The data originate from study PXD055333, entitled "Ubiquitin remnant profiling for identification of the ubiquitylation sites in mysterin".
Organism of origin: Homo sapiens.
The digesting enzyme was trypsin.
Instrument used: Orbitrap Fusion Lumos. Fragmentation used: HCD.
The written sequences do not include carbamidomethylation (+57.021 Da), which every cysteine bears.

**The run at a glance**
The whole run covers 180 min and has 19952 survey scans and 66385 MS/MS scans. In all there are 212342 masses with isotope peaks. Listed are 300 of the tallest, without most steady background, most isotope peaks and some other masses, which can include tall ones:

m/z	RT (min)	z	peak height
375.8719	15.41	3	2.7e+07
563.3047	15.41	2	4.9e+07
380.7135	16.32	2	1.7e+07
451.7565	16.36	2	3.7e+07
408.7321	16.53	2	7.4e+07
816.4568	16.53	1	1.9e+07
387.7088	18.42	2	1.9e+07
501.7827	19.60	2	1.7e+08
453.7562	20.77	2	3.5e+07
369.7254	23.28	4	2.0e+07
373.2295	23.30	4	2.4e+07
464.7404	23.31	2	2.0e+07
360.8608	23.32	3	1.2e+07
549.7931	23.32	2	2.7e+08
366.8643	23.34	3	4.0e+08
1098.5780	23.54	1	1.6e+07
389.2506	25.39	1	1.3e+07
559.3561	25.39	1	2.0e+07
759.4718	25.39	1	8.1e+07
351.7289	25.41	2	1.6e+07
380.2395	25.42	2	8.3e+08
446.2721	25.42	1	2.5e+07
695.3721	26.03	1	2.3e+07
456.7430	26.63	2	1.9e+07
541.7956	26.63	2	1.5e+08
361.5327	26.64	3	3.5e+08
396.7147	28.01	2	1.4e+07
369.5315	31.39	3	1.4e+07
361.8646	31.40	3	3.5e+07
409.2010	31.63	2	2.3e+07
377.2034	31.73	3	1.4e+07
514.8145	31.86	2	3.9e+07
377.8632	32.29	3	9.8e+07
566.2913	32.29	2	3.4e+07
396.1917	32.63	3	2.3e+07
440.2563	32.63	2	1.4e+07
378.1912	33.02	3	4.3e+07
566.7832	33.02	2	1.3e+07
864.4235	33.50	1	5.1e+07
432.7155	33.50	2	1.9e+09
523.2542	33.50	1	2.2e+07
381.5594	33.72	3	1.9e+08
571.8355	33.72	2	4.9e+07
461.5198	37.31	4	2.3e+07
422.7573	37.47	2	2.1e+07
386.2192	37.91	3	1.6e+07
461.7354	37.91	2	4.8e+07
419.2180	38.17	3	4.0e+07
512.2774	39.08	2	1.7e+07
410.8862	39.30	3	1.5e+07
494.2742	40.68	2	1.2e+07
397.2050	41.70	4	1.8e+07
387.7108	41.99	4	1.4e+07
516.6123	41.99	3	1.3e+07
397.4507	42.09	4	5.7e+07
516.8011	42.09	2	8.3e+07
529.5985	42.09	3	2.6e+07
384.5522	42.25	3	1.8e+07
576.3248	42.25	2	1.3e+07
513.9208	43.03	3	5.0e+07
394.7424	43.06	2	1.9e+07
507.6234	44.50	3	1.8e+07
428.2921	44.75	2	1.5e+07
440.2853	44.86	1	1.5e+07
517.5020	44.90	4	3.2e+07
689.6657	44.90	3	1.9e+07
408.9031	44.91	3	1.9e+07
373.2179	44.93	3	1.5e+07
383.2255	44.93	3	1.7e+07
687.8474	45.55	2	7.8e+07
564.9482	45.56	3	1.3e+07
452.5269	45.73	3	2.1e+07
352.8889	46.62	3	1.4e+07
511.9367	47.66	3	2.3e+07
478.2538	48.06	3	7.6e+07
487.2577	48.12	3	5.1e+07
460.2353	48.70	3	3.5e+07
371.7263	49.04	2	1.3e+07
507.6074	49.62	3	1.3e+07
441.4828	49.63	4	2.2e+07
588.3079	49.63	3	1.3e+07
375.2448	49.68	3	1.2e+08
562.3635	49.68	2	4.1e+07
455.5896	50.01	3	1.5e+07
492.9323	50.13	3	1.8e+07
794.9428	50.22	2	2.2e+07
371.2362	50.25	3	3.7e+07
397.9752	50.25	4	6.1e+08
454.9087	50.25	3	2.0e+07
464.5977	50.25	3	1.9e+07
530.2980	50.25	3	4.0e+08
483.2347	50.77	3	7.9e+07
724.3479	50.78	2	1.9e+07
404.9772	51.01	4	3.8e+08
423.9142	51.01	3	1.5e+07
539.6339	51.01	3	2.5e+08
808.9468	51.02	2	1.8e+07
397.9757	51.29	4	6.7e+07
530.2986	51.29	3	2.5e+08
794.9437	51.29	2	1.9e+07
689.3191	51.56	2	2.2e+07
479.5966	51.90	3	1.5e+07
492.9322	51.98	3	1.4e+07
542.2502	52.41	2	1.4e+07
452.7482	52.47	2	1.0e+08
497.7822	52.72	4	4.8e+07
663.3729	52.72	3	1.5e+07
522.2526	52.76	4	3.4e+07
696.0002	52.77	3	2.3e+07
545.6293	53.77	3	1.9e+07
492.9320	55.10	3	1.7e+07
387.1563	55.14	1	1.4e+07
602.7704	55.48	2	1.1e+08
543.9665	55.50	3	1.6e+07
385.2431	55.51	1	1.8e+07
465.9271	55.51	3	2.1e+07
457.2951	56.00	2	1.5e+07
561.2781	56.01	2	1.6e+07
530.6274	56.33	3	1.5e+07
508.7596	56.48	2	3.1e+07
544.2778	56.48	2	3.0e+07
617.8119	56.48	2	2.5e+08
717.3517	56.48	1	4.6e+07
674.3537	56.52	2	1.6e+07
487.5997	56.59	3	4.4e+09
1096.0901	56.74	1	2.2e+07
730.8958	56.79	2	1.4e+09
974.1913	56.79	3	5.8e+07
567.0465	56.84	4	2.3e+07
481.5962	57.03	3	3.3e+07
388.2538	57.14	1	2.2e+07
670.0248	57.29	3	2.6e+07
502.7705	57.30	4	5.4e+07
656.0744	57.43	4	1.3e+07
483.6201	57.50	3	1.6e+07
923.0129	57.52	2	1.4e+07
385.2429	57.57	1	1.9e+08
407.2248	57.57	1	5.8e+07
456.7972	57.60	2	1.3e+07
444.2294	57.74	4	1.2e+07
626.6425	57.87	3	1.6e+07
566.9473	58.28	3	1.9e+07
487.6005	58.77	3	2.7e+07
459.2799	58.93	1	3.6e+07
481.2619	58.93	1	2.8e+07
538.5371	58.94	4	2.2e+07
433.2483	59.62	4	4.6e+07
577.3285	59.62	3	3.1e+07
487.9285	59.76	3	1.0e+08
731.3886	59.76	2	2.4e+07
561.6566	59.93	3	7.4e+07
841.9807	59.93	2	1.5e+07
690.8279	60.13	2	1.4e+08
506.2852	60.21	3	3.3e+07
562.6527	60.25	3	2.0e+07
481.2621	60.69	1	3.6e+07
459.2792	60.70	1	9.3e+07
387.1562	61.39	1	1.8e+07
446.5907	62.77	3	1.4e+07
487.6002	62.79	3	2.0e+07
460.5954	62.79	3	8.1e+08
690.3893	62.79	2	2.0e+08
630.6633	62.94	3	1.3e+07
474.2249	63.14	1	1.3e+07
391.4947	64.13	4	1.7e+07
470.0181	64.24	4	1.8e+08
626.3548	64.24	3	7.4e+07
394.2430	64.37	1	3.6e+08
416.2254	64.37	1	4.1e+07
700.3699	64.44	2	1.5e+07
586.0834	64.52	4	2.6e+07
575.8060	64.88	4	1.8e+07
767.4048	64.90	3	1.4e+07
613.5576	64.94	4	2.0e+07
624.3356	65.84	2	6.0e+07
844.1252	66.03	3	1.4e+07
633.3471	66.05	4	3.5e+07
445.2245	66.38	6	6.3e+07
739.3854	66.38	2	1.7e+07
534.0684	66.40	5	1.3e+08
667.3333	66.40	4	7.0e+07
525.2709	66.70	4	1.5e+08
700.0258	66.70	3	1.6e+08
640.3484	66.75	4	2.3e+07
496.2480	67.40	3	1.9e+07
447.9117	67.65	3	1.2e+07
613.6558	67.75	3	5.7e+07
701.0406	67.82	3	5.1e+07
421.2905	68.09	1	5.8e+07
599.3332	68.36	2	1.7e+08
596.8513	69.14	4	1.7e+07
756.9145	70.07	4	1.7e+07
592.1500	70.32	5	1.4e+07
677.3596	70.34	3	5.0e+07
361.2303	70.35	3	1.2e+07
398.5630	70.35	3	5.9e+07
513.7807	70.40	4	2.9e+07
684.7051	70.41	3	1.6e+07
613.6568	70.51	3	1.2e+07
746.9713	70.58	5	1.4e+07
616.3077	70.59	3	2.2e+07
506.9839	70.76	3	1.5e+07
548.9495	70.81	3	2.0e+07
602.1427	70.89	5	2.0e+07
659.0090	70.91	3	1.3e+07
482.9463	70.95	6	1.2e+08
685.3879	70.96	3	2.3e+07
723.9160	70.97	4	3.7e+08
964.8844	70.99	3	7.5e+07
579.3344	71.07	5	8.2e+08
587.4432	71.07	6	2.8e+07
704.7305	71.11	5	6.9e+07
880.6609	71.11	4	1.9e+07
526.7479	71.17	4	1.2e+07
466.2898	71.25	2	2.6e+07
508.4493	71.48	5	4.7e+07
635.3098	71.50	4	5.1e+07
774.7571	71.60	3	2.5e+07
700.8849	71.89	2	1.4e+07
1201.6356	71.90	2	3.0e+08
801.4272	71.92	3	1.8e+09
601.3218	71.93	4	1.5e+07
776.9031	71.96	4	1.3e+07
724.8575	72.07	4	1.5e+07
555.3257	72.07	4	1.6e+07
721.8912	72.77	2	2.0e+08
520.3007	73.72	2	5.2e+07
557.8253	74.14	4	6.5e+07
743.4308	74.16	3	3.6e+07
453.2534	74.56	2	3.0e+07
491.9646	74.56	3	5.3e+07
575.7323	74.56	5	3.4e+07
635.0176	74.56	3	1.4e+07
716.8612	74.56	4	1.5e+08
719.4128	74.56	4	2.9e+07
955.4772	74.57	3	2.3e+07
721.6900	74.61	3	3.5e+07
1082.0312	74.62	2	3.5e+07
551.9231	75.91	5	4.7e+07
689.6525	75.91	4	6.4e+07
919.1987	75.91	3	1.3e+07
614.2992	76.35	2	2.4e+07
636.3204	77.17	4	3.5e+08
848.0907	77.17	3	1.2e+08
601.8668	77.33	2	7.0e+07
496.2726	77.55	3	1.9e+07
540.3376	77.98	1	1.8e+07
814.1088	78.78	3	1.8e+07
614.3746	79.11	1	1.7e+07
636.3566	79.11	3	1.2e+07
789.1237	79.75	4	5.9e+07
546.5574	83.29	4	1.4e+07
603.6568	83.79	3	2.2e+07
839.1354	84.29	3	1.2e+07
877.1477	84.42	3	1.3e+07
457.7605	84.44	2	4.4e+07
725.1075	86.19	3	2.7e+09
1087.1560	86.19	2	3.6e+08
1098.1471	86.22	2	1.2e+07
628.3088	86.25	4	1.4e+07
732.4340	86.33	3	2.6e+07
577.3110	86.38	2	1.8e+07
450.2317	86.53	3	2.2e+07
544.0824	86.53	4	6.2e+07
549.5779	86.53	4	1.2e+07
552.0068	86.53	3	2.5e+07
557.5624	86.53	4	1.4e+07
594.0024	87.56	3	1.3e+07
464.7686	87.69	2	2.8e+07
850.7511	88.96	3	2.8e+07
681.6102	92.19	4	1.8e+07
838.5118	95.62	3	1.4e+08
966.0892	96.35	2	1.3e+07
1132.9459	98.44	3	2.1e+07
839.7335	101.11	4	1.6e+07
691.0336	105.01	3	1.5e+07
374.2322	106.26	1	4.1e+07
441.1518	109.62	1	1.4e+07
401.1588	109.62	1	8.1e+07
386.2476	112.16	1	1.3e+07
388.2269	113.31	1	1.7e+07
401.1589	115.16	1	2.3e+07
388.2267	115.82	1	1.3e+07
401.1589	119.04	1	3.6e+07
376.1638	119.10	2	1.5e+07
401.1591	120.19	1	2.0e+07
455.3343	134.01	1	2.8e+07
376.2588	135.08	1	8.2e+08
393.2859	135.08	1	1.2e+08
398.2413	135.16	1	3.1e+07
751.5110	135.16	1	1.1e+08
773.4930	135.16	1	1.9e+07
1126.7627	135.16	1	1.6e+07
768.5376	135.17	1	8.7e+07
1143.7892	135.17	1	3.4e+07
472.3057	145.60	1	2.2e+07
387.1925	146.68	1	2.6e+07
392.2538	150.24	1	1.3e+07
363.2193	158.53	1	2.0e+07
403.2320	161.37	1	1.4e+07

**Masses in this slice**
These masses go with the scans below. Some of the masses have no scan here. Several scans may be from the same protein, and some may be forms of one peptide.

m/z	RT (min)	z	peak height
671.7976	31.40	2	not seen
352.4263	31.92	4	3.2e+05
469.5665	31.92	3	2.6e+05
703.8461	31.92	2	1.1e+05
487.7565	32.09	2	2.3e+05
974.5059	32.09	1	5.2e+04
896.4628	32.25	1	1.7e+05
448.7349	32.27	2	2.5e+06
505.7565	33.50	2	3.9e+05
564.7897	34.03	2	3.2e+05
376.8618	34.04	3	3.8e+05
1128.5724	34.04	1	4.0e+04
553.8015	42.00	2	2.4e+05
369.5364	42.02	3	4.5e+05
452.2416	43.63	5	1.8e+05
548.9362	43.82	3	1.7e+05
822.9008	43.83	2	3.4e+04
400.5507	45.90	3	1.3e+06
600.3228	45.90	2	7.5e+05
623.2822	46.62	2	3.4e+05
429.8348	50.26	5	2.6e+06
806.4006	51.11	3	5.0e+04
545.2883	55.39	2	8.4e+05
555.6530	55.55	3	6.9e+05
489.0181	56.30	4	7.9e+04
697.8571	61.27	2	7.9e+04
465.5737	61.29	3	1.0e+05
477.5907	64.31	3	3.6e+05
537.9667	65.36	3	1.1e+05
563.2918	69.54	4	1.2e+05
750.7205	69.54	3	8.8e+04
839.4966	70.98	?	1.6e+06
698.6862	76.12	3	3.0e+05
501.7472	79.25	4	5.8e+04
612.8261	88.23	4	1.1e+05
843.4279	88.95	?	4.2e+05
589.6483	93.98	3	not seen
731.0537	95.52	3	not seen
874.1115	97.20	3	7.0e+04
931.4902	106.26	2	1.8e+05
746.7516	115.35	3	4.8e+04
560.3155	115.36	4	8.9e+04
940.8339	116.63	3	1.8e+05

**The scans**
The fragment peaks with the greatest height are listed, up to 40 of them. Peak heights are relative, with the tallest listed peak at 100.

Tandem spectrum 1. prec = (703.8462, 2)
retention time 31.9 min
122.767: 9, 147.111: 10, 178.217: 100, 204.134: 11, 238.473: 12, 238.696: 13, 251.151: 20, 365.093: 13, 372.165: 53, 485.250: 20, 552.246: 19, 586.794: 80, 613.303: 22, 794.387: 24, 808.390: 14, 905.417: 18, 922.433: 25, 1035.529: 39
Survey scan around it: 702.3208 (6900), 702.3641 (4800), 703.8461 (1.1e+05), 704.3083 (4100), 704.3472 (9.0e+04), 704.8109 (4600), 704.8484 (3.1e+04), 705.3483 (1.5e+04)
Proposed sequence: AYHLQK(gg)STCGK, 0.99
Interpreted peaks:
m/z 147.111: y1
m/z 204.134: y2
m/z 251.151: HL internal
m/z 372.165: b3
m/z 485.250: b4
m/z 552.246: y5
m/z 586.794: y9(2+)
m/z 613.303: b5
m/z 794.387: y6
m/z 905.417: y7-17
m/z 922.433: y7
m/z 1035.529: y8

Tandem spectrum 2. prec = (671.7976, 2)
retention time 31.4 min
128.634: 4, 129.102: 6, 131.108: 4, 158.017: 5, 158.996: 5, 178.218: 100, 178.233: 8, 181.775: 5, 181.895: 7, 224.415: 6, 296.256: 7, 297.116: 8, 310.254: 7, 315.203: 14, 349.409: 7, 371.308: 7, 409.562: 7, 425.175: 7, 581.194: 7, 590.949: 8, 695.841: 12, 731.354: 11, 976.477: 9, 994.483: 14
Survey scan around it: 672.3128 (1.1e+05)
Proposed sequence: STCGK(gg)CGYPAK, 0.60
Interpreted peaks:
m/z 129.102: y1-18
m/z 315.203: y3
m/z 994.483: y8

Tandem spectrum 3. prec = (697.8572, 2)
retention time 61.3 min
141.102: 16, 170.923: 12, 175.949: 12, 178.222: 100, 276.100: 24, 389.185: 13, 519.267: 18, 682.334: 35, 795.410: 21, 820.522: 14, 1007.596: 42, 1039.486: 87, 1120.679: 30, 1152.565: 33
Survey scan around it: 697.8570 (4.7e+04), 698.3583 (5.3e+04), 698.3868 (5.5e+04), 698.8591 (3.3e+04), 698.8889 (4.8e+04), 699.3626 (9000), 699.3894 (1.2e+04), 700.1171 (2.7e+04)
Proposed sequence: K(gg)LDELYGTWR, 0.99
Interpreted peaks:
m/z 519.267: y4
m/z 682.334: y5
m/z 795.410: y6
m/z 1039.486: y8
m/z 1152.565: y9

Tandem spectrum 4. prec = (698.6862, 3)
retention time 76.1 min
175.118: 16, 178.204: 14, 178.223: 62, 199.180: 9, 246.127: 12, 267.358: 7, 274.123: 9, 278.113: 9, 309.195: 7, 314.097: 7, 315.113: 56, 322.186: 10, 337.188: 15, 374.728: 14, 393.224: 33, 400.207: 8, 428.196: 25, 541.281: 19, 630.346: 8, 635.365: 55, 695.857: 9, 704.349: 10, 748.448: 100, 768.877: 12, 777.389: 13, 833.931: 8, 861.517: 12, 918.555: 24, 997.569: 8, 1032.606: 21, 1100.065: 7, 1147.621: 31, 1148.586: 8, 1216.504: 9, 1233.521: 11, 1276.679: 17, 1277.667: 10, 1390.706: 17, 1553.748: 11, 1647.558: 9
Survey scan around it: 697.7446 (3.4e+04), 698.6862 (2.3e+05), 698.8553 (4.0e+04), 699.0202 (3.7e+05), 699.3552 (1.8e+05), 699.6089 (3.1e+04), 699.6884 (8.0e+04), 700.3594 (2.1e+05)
Proposed sequence: GPCIIYNEDNGIIK(gg)AFR, 0.99
Interpreted peaks:
m/z 175.118: y1
m/z 246.127: CI-28 internal
m/z 274.123: CI internal
m/z 278.113: YN internal
m/z 315.113: b3
m/z 322.186: y2
m/z 374.728: y5(2+)
m/z 393.224: y3
m/z 428.196: b4
m/z 541.281: b5
m/z 635.365: y4
m/z 695.857: y11(2+)
m/z 704.349: b6
m/z 748.448: y5
m/z 768.877: y12-17(2+)
m/z 777.389: y12(2+)
m/z 833.931: y13(2+)
m/z 918.555: y7
m/z 1032.606: y8
m/z 1147.621: y9
m/z 1216.504: b11-17
m/z 1233.521: b11
m/z 1276.679: y10
m/z 1390.706: y11

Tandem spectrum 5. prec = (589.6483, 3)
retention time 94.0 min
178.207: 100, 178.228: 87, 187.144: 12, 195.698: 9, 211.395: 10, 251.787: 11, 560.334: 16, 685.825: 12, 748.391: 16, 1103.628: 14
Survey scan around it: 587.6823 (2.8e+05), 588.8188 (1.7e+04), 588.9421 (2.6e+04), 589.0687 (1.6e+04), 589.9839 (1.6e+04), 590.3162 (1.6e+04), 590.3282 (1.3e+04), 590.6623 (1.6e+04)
Proposed sequence: GTLGGMFGMLK(gg)GLVGSK, 0.60
Interpreted peaks:
m/z 560.334: y6
m/z 748.391: y14(2+)
m/z 1103.628: y10

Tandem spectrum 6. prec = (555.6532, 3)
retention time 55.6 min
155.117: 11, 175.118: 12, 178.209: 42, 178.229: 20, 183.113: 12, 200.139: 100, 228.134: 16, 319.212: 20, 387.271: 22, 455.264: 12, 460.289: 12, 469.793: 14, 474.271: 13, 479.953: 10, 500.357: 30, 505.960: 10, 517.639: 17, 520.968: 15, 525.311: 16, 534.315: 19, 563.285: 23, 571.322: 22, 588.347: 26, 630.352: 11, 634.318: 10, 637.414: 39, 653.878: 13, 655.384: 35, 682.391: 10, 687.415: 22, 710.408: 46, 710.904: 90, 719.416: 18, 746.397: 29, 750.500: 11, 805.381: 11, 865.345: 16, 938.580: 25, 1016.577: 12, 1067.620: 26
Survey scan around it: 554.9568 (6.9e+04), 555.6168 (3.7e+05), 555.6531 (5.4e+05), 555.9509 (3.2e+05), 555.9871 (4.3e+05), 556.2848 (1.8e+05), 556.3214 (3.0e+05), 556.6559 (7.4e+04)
Proposed sequence: RAMKGKKPSFM(ox)VIR, 0.50
Interpreted peaks:
m/z 175.118: y1
m/z 387.271: y3
m/z 534.315: y4
m/z 653.878: y11(2+)
m/z 710.408: y12-18(2+)
m/z 710.904: y12-17(2+)
m/z 719.416: y12(2+)

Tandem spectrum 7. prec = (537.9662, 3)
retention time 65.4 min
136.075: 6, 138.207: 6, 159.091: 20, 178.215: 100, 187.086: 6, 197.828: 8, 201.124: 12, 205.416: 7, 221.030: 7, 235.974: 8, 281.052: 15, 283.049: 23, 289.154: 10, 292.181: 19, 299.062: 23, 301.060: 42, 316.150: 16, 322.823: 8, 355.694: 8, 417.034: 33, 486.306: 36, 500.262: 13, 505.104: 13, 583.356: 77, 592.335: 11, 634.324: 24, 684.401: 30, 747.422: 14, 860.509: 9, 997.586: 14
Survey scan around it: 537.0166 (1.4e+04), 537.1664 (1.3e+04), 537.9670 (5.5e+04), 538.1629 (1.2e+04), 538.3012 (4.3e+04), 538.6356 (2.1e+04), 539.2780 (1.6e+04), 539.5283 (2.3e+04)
Proposed sequence: LSDIWAK(gg)TPPITR, 0.99
Interpreted peaks:
m/z 159.091: W immonium
m/z 201.124: b2
m/z 292.181: y5(2+)
m/z 316.150: b3
m/z 486.306: y4
m/z 500.262: WAK(gg) internal
m/z 583.356: y5
m/z 592.335: y9(2+)
m/z 684.401: y6
m/z 997.586: y8

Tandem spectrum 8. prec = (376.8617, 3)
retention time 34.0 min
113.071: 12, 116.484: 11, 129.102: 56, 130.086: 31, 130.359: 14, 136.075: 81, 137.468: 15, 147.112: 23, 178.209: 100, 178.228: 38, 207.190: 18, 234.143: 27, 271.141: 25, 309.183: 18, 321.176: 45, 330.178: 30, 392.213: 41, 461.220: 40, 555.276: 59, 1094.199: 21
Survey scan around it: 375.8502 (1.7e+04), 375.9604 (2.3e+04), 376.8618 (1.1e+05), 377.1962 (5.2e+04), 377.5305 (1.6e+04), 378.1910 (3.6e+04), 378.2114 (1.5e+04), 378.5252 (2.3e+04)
Proposed sequence: SK(gg)MIYASSK, 0.99
Interpreted peaks:
m/z 129.102: y1-18
m/z 130.086: y1-17
m/z 136.075: Y immonium
m/z 147.112: y1
m/z 234.143: y2
m/z 321.176: y3
m/z 330.178: b2
m/z 392.213: y4
m/z 461.220: b3
m/z 555.276: y5

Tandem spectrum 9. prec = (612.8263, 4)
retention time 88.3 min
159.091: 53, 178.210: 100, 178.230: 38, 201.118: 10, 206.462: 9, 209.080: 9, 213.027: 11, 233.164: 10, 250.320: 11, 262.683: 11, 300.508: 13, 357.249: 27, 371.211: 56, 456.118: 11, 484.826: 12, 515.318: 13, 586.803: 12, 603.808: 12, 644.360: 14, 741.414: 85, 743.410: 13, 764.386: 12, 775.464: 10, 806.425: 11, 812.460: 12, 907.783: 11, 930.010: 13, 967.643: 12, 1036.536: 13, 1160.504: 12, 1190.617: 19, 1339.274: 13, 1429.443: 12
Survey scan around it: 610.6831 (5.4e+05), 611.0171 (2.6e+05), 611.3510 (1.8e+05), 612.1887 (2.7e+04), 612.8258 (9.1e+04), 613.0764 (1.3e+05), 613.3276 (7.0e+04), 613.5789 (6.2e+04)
Proposed sequence: ESKK(gg)EDLVFIFWAPESAPLK, 0.45 or ESK(gg)KEDLVFIFWAPESAPLK, 0.45
Interpreted peaks for the leading candidate:
m/z 159.091: W immonium
m/z 357.249: y3
m/z 371.211: y7(2+)
m/z 515.318: y5
m/z 586.803: b9-18(2+)
m/z 644.360: y6
m/z 741.414: y7

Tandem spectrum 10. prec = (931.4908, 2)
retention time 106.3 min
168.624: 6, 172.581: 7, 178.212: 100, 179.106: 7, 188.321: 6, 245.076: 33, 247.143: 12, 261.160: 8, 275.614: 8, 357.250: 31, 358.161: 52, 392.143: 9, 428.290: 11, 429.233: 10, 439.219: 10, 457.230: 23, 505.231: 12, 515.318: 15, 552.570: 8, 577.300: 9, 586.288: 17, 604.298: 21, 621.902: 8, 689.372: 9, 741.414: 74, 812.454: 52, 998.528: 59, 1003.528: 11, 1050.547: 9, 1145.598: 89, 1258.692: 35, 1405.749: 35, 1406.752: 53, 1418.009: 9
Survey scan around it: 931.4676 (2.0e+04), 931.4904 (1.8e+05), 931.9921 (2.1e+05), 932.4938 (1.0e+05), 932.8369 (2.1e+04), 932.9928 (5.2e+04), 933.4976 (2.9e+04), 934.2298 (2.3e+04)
Proposed sequence: EDLVFIFWAPESAPLK, 0.99
Interpreted peaks:
m/z 245.076: b2
m/z 247.143: VF internal
m/z 261.160: FI internal
m/z 357.250: y3
m/z 358.161: b3
m/z 428.290: y4
m/z 429.233: a4
m/z 439.219: b4-18
m/z 457.230: b4
m/z 515.318: y5
m/z 586.288: b5-18
m/z 604.298: b5
m/z 741.414: y7
m/z 812.454: y8
m/z 998.528: y9
m/z 1145.598: y10
m/z 1258.692: y11
m/z 1405.749: y12
m/z 1406.752: y12+i

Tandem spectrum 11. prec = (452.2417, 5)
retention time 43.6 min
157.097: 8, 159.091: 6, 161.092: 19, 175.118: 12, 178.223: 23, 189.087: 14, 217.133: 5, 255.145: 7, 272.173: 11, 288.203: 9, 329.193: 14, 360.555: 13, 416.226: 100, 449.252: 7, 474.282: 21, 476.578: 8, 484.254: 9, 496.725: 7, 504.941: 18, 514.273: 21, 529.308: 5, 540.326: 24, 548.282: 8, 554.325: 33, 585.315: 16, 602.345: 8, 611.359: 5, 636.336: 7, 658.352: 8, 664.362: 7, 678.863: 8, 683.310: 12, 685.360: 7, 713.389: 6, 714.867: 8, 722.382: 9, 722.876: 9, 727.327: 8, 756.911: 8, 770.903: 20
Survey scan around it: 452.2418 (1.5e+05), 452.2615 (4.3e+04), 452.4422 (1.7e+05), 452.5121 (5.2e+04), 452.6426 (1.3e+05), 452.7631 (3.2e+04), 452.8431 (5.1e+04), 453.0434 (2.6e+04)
Proposed sequence: TSPSSDKVQK(gg)DKAELISGPR, 0.45 or TSPSSDKVQKDK(gg)AELISGPR, 0.35 or TSPSSDK(gg)VQKDKAELISGPR, 0.15
Interpreted peaks for the leading candidate:
m/z 161.092: a2
m/z 175.118: y1
m/z 189.087: b2
m/z 255.145: y2-17
m/z 272.173: y2
m/z 329.193: y3
m/z 416.226: y4
m/z 529.308: y5
m/z 664.362: y11(2+)

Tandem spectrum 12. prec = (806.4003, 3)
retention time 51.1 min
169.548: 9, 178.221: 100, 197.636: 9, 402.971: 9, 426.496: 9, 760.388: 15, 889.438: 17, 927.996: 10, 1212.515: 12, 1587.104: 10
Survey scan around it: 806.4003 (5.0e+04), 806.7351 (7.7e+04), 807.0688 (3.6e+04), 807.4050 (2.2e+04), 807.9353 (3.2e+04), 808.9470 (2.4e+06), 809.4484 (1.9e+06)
Proposed sequence: LTGIKHELQANCYEEVK(gg)DR, 0.60
Interpreted peaks:
m/z 760.388: y5
m/z 889.438: y6
m/z 1212.515: y8

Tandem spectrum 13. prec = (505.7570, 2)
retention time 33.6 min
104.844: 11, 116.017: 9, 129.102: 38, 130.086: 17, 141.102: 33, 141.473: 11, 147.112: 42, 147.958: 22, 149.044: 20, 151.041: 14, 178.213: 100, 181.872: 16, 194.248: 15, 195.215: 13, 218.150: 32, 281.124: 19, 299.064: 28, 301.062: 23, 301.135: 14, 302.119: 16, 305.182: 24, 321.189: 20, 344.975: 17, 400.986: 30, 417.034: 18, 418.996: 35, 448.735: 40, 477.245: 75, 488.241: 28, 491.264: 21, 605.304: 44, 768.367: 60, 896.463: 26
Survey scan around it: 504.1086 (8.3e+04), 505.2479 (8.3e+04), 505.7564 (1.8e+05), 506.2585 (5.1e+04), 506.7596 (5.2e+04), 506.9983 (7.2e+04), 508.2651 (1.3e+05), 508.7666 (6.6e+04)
Proposed sequence: K(gg)YNWSAK, 0.99
Interpreted peaks:
m/z 129.102: y1-18
m/z 130.086: y1-17
m/z 147.112: y1
m/z 218.150: y2
m/z 305.182: y3
m/z 491.264: y4
m/z 605.304: y5
m/z 768.367: y6

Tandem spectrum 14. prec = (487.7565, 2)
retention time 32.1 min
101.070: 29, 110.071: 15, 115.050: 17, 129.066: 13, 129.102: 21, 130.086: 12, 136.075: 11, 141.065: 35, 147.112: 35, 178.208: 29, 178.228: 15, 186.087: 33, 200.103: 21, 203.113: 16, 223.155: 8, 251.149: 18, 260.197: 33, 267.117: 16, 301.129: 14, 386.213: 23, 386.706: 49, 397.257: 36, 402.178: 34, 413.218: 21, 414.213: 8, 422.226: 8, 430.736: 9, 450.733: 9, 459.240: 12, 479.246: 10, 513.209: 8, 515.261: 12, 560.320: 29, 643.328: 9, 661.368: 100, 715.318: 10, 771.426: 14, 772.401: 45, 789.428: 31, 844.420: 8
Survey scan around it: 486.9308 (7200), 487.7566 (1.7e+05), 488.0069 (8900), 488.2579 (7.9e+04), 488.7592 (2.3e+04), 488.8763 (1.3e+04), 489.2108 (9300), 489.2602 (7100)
Proposed sequence: GGAQTYHLK, 0.99
Interpreted peaks:
m/z 101.070: Q immonium
m/z 110.071: H immonium
m/z 115.050: b2
m/z 129.066: GA internal
m/z 129.102: y1-18
m/z 130.086: y1-17
m/z 136.075: Y immonium
m/z 147.112: y1
m/z 186.087: b3
m/z 200.103: AQ internal
m/z 223.155: HL-28 internal
m/z 251.149: HL internal
m/z 260.197: y2
m/z 301.129: YH internal
m/z 386.213: y6-18(2+)
m/z 386.706: y6-17(2+)
m/z 397.257: y3
m/z 402.178: TYH internal
m/z 414.213: YHL internal
m/z 422.226: y7-17(2+)
m/z 430.736: y7(2+)
m/z 450.733: y8-17(2+)
m/z 479.246: precursor-17(2+)
m/z 515.261: TYHL internal
m/z 560.320: y4
m/z 661.368: y5
m/z 715.318: b7
m/z 772.401: y6-17
m/z 789.428: y6

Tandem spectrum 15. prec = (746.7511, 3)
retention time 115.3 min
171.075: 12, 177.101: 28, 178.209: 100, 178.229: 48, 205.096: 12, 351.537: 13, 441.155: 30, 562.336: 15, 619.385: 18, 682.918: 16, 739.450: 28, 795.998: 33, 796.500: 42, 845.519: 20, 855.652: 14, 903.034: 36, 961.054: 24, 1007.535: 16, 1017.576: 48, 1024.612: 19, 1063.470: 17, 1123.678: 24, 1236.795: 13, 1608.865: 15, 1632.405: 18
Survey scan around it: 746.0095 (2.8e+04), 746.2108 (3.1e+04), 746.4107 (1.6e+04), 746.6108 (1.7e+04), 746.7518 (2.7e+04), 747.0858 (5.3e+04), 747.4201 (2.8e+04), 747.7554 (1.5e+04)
Proposed sequence: GFNDDVLLQIVHFLLNRPK, 0.90
Interpreted peaks:
m/z 177.101: a2
m/z 205.096: b2
m/z 562.336: y9(2+)
m/z 682.918: y11(2+)
m/z 739.450: y12(2+)
m/z 795.998: y13(2+)
m/z 796.500: y13(2+)+i
m/z 845.519: y14(2+)
m/z 903.034: y15(2+)
m/z 1017.576: y17(2+)
m/z 1024.612: y8
m/z 1123.678: y9

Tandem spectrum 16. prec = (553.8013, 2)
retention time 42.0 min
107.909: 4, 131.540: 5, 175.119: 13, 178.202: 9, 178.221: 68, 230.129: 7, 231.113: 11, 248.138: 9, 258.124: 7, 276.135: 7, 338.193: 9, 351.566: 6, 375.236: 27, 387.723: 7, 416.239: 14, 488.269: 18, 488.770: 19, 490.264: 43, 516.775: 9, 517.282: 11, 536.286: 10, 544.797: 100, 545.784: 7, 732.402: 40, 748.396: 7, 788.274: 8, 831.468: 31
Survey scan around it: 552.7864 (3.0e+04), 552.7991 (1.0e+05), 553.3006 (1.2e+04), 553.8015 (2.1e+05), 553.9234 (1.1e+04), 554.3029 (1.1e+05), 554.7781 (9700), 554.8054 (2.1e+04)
Proposed sequence: QFVK(gg)DSIR, 0.99
Interpreted peaks:
m/z 175.119: y1
m/z 248.138: a2
m/z 258.124: b2-18
m/z 276.135: b2
m/z 375.236: y3
m/z 416.239: y6(2+)
m/z 490.264: y4
m/z 544.797: precursor-18(2+)
m/z 732.402: y5
m/z 831.468: y6

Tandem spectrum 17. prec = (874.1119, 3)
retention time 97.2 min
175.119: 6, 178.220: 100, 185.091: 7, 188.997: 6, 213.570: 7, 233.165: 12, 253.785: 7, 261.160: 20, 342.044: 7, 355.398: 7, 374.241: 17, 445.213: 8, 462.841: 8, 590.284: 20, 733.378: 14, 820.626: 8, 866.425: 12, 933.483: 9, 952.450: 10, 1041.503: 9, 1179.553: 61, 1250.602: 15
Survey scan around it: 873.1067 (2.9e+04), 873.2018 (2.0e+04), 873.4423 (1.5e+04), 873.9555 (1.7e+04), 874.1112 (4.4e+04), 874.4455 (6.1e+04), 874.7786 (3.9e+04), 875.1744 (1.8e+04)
Proposed sequence: LFLIYYISTQQAPSEADLEQYK, 0.60
Interpreted peaks:
m/z 185.091: PS internal
m/z 233.165: a2
m/z 261.160: b2
m/z 374.241: b3
m/z 590.284: y10(2+)
m/z 866.425: y7
m/z 1179.553: y10
m/z 1250.602: y11

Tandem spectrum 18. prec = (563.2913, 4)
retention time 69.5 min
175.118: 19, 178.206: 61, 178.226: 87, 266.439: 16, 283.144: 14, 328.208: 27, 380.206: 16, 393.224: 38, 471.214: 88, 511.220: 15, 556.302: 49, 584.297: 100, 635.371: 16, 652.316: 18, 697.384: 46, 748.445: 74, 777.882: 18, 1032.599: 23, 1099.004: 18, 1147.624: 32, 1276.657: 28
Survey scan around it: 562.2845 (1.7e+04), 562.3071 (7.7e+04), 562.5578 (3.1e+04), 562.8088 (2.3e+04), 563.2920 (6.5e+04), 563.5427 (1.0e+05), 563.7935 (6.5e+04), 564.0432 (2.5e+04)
Compared with scan 4, the neutral mass is about 156.10 Da heavier. The peaks in common include scan 4's y1, y3, y4, y5, y8, y9 and y10. Shifted by that mass: that scan's b3 to 471.214 (b4 here), b4 to 584.297 (b5 here), b5 to 697.384 (b6 here).
Proposed sequence: RGPCIIYNEDNGIIK(gg)AFR, 0.99
Interpreted peaks:
m/z 175.118: y1
m/z 393.224: y3
m/z 471.214: b4
m/z 556.302: a5
m/z 584.297: b5
m/z 635.371: y4
m/z 697.384: b6
m/z 748.445: y5
m/z 1032.599: y8
m/z 1147.624: y9
m/z 1276.657: y10

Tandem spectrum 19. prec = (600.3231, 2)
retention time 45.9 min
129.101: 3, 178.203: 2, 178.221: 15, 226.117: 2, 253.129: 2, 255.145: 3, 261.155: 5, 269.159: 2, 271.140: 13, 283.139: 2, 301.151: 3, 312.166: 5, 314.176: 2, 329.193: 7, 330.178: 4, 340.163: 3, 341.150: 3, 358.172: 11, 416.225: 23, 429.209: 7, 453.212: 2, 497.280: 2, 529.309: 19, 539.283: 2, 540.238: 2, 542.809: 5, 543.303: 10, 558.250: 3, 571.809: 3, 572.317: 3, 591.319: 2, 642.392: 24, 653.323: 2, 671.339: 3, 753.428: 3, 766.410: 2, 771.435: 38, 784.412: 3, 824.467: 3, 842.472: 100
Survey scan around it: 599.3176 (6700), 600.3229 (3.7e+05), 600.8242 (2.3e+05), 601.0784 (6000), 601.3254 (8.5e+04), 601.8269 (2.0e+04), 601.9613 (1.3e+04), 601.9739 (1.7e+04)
Proposed sequence: DK(gg)AELISGPR, 0.99
Interpreted peaks:
m/z 255.145: y2-17
m/z 312.166: y3-17
m/z 329.193: y3
m/z 330.178: a2
m/z 340.163: b2-18
m/z 358.172: b2
m/z 416.225: y4
m/z 429.209: b3
m/z 529.309: y5
m/z 540.238: b4-18
m/z 542.809: y9(2+)
m/z 558.250: b4
m/z 591.319: precursor-18(2+)
m/z 642.392: y6
m/z 653.323: b5-18
m/z 671.339: b5
m/z 753.428: y7-18
m/z 766.410: b6-18
m/z 771.435: y7
m/z 784.412: b6
m/z 824.467: y8-18
m/z 842.472: y8

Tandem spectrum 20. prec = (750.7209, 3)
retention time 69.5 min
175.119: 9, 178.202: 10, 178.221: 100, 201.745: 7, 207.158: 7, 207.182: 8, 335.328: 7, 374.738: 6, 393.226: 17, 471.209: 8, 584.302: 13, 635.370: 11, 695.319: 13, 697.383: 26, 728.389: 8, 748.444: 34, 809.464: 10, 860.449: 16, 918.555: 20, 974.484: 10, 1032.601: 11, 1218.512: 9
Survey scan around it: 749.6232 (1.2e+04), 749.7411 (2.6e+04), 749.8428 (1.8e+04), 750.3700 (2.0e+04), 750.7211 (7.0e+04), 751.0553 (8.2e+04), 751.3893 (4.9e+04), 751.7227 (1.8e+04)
Same neutral mass as scan 18, at another charge and at about the same time. The peaks in common include scan 18's b4, b5, b6, y1, y3, y4, y5 and y8.
Proposed sequence: RGPCIIYNEDNGIIK(gg)AFR, 0.99
Interpreted peaks:
m/z 175.119: y1
m/z 393.226: y3
m/z 471.209: b4
m/z 584.302: b5
m/z 635.370: y4
m/z 695.319: b12(2+)
m/z 697.383: b6
m/z 748.444: y5
m/z 860.449: b7
m/z 918.555: y7
m/z 974.484: b8
m/z 1032.601: y8

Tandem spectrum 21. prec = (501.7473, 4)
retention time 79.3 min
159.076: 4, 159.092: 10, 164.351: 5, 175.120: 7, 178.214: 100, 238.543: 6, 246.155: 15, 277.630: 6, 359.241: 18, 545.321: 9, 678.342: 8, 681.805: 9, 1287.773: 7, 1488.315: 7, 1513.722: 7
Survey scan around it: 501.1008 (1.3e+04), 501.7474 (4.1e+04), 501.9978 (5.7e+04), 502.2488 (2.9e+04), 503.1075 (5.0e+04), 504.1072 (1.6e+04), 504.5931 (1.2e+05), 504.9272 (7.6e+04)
Proposed sequence: K(gg)GWWYAHFDGPWIAR, 0.90
Interpreted peaks:
m/z 159.092: W immonium
m/z 175.120: y1
m/z 246.155: y2
m/z 359.241: y3
m/z 545.321: y4
m/z 681.805: b10(2+)

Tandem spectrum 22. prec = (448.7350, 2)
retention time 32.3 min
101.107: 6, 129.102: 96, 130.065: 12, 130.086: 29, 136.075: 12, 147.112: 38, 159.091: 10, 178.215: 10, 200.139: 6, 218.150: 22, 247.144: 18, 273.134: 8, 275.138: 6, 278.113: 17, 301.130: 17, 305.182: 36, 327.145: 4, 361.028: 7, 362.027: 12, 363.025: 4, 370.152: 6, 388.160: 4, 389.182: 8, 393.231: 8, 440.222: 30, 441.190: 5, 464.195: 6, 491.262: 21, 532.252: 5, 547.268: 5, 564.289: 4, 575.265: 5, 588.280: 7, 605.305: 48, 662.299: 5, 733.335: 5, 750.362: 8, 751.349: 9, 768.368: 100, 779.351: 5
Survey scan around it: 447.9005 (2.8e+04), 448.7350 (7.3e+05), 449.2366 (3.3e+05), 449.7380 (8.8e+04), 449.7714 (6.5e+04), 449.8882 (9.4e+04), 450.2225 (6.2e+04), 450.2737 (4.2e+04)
Compared with scan 13, the neutral mass is about 114.04 Da lighter. Shared peaks include that scan's y1, y2, y3, y4, y5 and y6.
Proposed sequence: KYNWSAK, 0.99
Interpreted peaks:
m/z 101.107: a1
m/z 129.102: y1-18
m/z 130.086: y1-17
m/z 136.075: Y immonium
m/z 147.112: y1
m/z 159.091: W immonium
m/z 200.139: y2-18
m/z 218.150: y2
m/z 273.134: NW-28 internal
m/z 275.138: b2-17
m/z 278.113: YN internal
m/z 301.130: NW internal
m/z 305.182: y3
m/z 370.152: NWS-18 internal
m/z 388.160: NWS internal
m/z 389.182: b3-17
m/z 440.222: precursor-17(2+)
m/z 464.195: YNW internal
m/z 491.262: y4
m/z 575.265: b4-17
m/z 588.280: y5-17
m/z 605.305: y5
m/z 662.299: b5-17
m/z 733.335: b6-17
m/z 750.362: b6
m/z 751.349: y6-17
m/z 768.368: y6

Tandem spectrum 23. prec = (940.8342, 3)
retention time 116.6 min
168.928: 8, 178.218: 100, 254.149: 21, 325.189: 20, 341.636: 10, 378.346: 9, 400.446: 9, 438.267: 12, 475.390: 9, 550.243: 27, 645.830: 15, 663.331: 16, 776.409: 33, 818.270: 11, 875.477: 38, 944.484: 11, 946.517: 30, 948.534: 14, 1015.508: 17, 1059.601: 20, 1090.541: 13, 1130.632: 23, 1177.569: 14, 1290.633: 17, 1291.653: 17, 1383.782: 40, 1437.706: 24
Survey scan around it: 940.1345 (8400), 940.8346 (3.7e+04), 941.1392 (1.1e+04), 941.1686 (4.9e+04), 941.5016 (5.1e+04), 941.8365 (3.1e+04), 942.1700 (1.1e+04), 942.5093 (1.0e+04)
Proposed sequence: VFTPGQGNNVYIFPGVALAVILCNTR, 0.90
Interpreted peaks:
m/z 254.149: PGV internal
m/z 325.189: PGVA internal
m/z 550.243: y4
m/z 663.331: y5
m/z 776.409: y6
m/z 875.477: y7
m/z 946.517: y8
m/z 1059.601: y9
m/z 1130.632: y10
m/z 1177.569: b11
m/z 1290.633: b12
m/z 1383.782: y13
m/z 1437.706: b13

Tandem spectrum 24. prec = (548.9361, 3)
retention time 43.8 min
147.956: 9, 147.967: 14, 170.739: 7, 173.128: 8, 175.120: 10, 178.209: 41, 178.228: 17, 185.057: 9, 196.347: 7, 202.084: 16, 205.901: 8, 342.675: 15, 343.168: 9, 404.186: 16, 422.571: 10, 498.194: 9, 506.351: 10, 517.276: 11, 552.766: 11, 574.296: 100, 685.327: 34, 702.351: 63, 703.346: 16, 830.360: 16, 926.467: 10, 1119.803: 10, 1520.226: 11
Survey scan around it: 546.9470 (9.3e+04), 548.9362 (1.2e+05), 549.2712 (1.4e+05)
Proposed sequence: SNEK(gg)EQLQGLNDR, 0.99
Interpreted peaks:
m/z 175.120: y1
m/z 185.057: b2-17
m/z 202.084: b2
m/z 342.675: y6-18(2+)
m/z 343.168: y6-17(2+)
m/z 404.186: y3
m/z 517.276: y4
m/z 574.296: y5
m/z 685.327: y6-17
m/z 702.351: y6
m/z 830.360: b6
m/z 926.467: y8-17

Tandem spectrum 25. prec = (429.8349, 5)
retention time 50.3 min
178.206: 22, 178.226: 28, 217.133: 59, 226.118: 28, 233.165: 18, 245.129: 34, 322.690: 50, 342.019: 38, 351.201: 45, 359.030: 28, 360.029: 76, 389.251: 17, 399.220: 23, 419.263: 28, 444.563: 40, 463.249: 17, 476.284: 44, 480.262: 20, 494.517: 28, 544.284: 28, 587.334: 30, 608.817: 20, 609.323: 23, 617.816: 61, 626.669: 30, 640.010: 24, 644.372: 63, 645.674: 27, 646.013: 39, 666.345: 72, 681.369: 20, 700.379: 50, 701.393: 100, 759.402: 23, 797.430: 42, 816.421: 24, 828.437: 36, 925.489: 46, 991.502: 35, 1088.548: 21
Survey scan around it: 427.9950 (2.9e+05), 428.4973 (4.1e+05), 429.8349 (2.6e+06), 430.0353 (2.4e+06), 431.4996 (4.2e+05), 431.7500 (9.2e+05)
Proposed sequence: IPFIRPADQYKDPQSK(gg)K, 0.75 or IPFIRPADQYKDPQSKK(gg), 0.15
Interpreted peaks for the leading candidate:
m/z 351.201: y5(2+)
m/z 389.251: y2
m/z 476.284: y3
m/z 609.323: y9-18(2+)
m/z 645.674: y15(3+)
m/z 646.013: y15(3+)+i
m/z 701.393: y5
m/z 816.421: y6
m/z 991.502: b16-17(2+)

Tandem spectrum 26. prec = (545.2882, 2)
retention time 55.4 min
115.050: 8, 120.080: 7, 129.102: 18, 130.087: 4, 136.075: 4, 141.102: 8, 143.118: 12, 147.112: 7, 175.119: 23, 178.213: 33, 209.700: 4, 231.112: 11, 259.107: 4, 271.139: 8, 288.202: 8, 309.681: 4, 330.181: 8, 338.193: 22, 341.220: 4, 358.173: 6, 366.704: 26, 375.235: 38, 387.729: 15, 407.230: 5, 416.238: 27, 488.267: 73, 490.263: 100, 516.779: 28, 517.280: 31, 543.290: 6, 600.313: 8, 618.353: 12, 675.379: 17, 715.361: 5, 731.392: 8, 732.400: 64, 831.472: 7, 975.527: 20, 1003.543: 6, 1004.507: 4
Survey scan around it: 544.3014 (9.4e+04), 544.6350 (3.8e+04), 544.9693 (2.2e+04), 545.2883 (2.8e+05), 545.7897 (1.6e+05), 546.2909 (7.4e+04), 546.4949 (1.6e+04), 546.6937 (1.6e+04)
Compared with scan 16, this peptide measures about 17.03 Da lighter. Shared peaks include that scan's y1, y3, y4, y5, y6 and y6(2+). Shifted by that mass: that scan's b2 to 259.107.
Proposed sequence: (pyro)-QFVK(gg)DSIR, 0.99
Interpreted peaks:
m/z 120.080: F immonium
m/z 175.119: y1
m/z 231.112: a2
m/z 259.107: b2
m/z 288.202: y2
m/z 330.181: a3
m/z 358.173: b3
m/z 366.704: y5(2+)
m/z 375.235: y3
m/z 407.230: y6-18(2+)
m/z 416.238: y6(2+)
m/z 490.263: y4
m/z 600.313: b4
m/z 732.400: y5
m/z 831.472: y6

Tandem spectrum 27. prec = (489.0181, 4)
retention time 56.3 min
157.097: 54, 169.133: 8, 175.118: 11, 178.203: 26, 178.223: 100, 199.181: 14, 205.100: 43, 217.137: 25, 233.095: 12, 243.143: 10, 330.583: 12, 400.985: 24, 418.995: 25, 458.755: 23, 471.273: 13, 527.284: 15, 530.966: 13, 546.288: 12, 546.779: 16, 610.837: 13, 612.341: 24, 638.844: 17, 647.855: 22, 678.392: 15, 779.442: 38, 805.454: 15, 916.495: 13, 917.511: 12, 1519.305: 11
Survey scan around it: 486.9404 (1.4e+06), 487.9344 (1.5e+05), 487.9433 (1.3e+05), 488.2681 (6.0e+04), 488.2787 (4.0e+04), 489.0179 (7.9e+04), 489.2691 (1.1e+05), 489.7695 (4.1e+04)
Proposed sequence: TMLAK(gg)AVAHHTTAAFIR, 0.99
Interpreted peaks:
m/z 175.118: y1
m/z 205.100: a2
m/z 233.095: b2
m/z 458.755: y8(2+)
m/z 527.284: y9(2+)
m/z 612.341: y11(2+)
m/z 638.844: y12-18(2+)
m/z 647.855: y12(2+)
m/z 678.392: y6
m/z 779.442: y7
m/z 916.495: y8
m/z 917.511: y16-18(2+)

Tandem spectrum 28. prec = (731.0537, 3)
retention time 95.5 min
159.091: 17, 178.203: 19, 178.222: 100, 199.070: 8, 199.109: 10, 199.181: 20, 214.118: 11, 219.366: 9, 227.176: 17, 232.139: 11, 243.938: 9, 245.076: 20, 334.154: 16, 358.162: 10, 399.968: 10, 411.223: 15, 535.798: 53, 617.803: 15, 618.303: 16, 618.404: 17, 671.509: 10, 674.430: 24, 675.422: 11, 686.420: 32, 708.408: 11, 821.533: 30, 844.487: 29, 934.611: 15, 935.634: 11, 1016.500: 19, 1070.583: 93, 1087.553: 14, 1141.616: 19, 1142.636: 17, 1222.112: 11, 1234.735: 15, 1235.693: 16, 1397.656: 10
Compared with scan 10, the neutral mass is about 329.17 Da heavier. Shared peaks include that scan's b2 and b3. Shifted by that mass: that scan's y3 to 686.420 (y5 here), y5 to 844.487 (y7 here), y7 to 1070.583 (y9 here), y8 to 1141.616 (y10 here).
Proposed sequence: EDLVFIFWAPESAPLK(gg)SK, 0.55 or EDLVFIFWAPESAPLKSK(gg), 0.35
Interpreted peaks for the leading candidate:
m/z 159.091: W immonium
m/z 245.076: b2
m/z 358.162: b3
m/z 535.798: y9(2+)
m/z 686.420: y5
m/z 844.487: y7
m/z 1070.583: y9
m/z 1141.616: y10

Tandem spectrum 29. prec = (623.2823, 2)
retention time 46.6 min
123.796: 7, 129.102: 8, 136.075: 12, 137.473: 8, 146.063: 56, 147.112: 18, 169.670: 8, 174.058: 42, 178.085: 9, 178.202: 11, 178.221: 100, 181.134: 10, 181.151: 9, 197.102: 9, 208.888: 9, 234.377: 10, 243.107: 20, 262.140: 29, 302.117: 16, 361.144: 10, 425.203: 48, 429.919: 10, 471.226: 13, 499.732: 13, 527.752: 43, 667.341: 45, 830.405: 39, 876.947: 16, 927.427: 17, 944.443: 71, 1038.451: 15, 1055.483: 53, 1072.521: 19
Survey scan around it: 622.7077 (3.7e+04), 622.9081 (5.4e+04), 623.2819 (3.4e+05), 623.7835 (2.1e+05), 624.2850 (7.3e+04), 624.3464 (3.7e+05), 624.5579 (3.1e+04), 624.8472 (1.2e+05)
Proposed sequence: (ac)-MQNYK(gg)YDK, 0.99
Interpreted peaks:
m/z 129.102: y1-18
m/z 136.075: Y immonium
m/z 146.063: a1
m/z 147.112: y1
m/z 174.058: b1
m/z 243.107: QN internal
m/z 262.140: y2
m/z 302.117: b2
m/z 425.203: y3
m/z 527.752: y7-18(2+)
m/z 667.341: y4
m/z 830.405: y5
m/z 927.427: y6-17
m/z 944.443: y6
m/z 1055.483: y7-17

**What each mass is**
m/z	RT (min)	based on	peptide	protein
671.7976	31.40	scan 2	STCGK(gg)CGYPAK (uncertain)	RPL37, if the peptide is right
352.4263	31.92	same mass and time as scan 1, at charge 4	AYHLQK(gg)STCGK	RPL37
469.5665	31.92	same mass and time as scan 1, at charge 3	AYHLQK(gg)STCGK	RPL37
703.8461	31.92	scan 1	AYHLQK(gg)STCGK	RPL37
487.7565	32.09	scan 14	GGAQTYHLK	OSBP
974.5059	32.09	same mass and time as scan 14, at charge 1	GGAQTYHLK	OSBP
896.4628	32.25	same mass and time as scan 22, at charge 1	KYNWSAK	RPL37
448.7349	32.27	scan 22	KYNWSAK	RPL37
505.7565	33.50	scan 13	K(gg)YNWSAK	RPL37
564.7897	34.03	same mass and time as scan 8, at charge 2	SK(gg)MIYASSK	CFL1 (or a close relative)
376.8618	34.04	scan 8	SK(gg)MIYASSK	CFL1 (or a close relative)
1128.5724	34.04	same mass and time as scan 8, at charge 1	SK(gg)MIYASSK	CFL1 (or a close relative)
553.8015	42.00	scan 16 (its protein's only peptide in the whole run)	QFVK(gg)DSIR	SEC61G (rests on one peptide)
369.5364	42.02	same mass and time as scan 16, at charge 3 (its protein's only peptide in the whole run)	QFVK(gg)DSIR	SEC61G (rests on one peptide)
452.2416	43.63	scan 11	TSPSSDKVQK(gg)DKAELISGPR (site uncertain)	GGCX
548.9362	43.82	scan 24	SNEK(gg)EQLQGLNDR	NEFM
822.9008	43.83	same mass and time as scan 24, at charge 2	SNEK(gg)EQLQGLNDR	NEFM
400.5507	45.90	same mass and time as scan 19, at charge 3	DK(gg)AELISGPR	GGCX
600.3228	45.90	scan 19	DK(gg)AELISGPR	GGCX
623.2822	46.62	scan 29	(ac)-MQNYK(gg)YDK	PLPP3
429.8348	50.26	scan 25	IPFIRPADQYKDPQSK(gg)K (site uncertain)	MYO6
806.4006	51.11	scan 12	LTGIKHELQANCYEEVK(gg)DR (uncertain)	CFL1, if the peptide is right
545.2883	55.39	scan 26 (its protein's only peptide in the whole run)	(pyro)-QFVK(gg)DSIR	SEC61G (rests on one peptide)
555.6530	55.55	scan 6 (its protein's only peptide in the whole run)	RAMKGKKPSFM(ox)VIR (only a guess)	MYO15A, if the peptide is right (rests on one peptide)
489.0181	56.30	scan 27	TMLAK(gg)AVAHHTTAAFIR	PSMC4
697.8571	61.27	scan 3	K(gg)LDELYGTWR	RPL4
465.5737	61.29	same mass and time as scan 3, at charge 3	K(gg)LDELYGTWR	RPL4
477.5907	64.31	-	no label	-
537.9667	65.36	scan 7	LSDIWAK(gg)TPPITR	DHCR7
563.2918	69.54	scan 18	RGPCIIYNEDNGIIK(gg)AFR	RPL4
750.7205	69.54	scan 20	RGPCIIYNEDNGIIK(gg)AFR	RPL4
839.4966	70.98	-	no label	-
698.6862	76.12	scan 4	GPCIIYNEDNGIIK(gg)AFR	RPL4
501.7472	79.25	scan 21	K(gg)GWWYAHFDGPWIAR	MYO6
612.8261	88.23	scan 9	ESKK(gg)EDLVFIFWAPESAPLK (site uncertain)	CFL1 (or a close relative)
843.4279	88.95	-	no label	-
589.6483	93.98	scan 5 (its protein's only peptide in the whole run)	GTLGGMFGMLK(gg)GLVGSK (uncertain)	SRPRA, if the peptide is right (rests on one peptide)
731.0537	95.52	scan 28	EDLVFIFWAPESAPLK(gg)SK (site uncertain)	CFL1 (or a close relative)
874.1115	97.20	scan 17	LFLIYYISTQQAPSEADLEQYK (uncertain)	SCFD1, if the peptide is right
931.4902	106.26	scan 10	EDLVFIFWAPESAPLK	CFL1 (or a close relative)
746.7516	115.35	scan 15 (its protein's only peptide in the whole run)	GFNDDVLLQIVHFLLNRPK	MRPS30 (rests on one peptide)
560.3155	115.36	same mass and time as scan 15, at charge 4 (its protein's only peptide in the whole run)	GFNDDVLLQIVHFLLNRPK	MRPS30 (rests on one peptide)
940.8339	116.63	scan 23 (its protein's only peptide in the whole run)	VFTPGQGNNVYIFPGVALAVILCNTR	ME2 (rests on one peptide)

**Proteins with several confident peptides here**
- Scans 1, 13 and 22: 2 peptides of Large ribosomal subunit protein eL37 (RPL37, P61927). These scans cover residues 26-36 and 46-52 of its 97 residues. Scan 2 may belong here too.
- Scans 3, 4, 18 and 20: 3 peptides of Large ribosomal subunit protein uL4 (RPL4, P36578). These scans cover residues 205-222 and 259-268 of its 427 residues.
- Scans 8, 9, 10 and 28: 4 peptides of Cofilin-1 (CFL1, P23528). These scans cover residues 93-121 of its 166 residues. Each could also come from a close relative. Scan 12 may belong here too.
- Scans 11 and 19: 2 peptides of Vitamin K-dependent gamma-carboxylase (GGCX, P38435). These scans cover residues 10-29 of its 758 residues.
- Scans 21 and 25: 2 peptides of Unconventional myosin-VI (MYO6, Q9UM54). These scans cover residues 1182-1213 of its 1294 residues.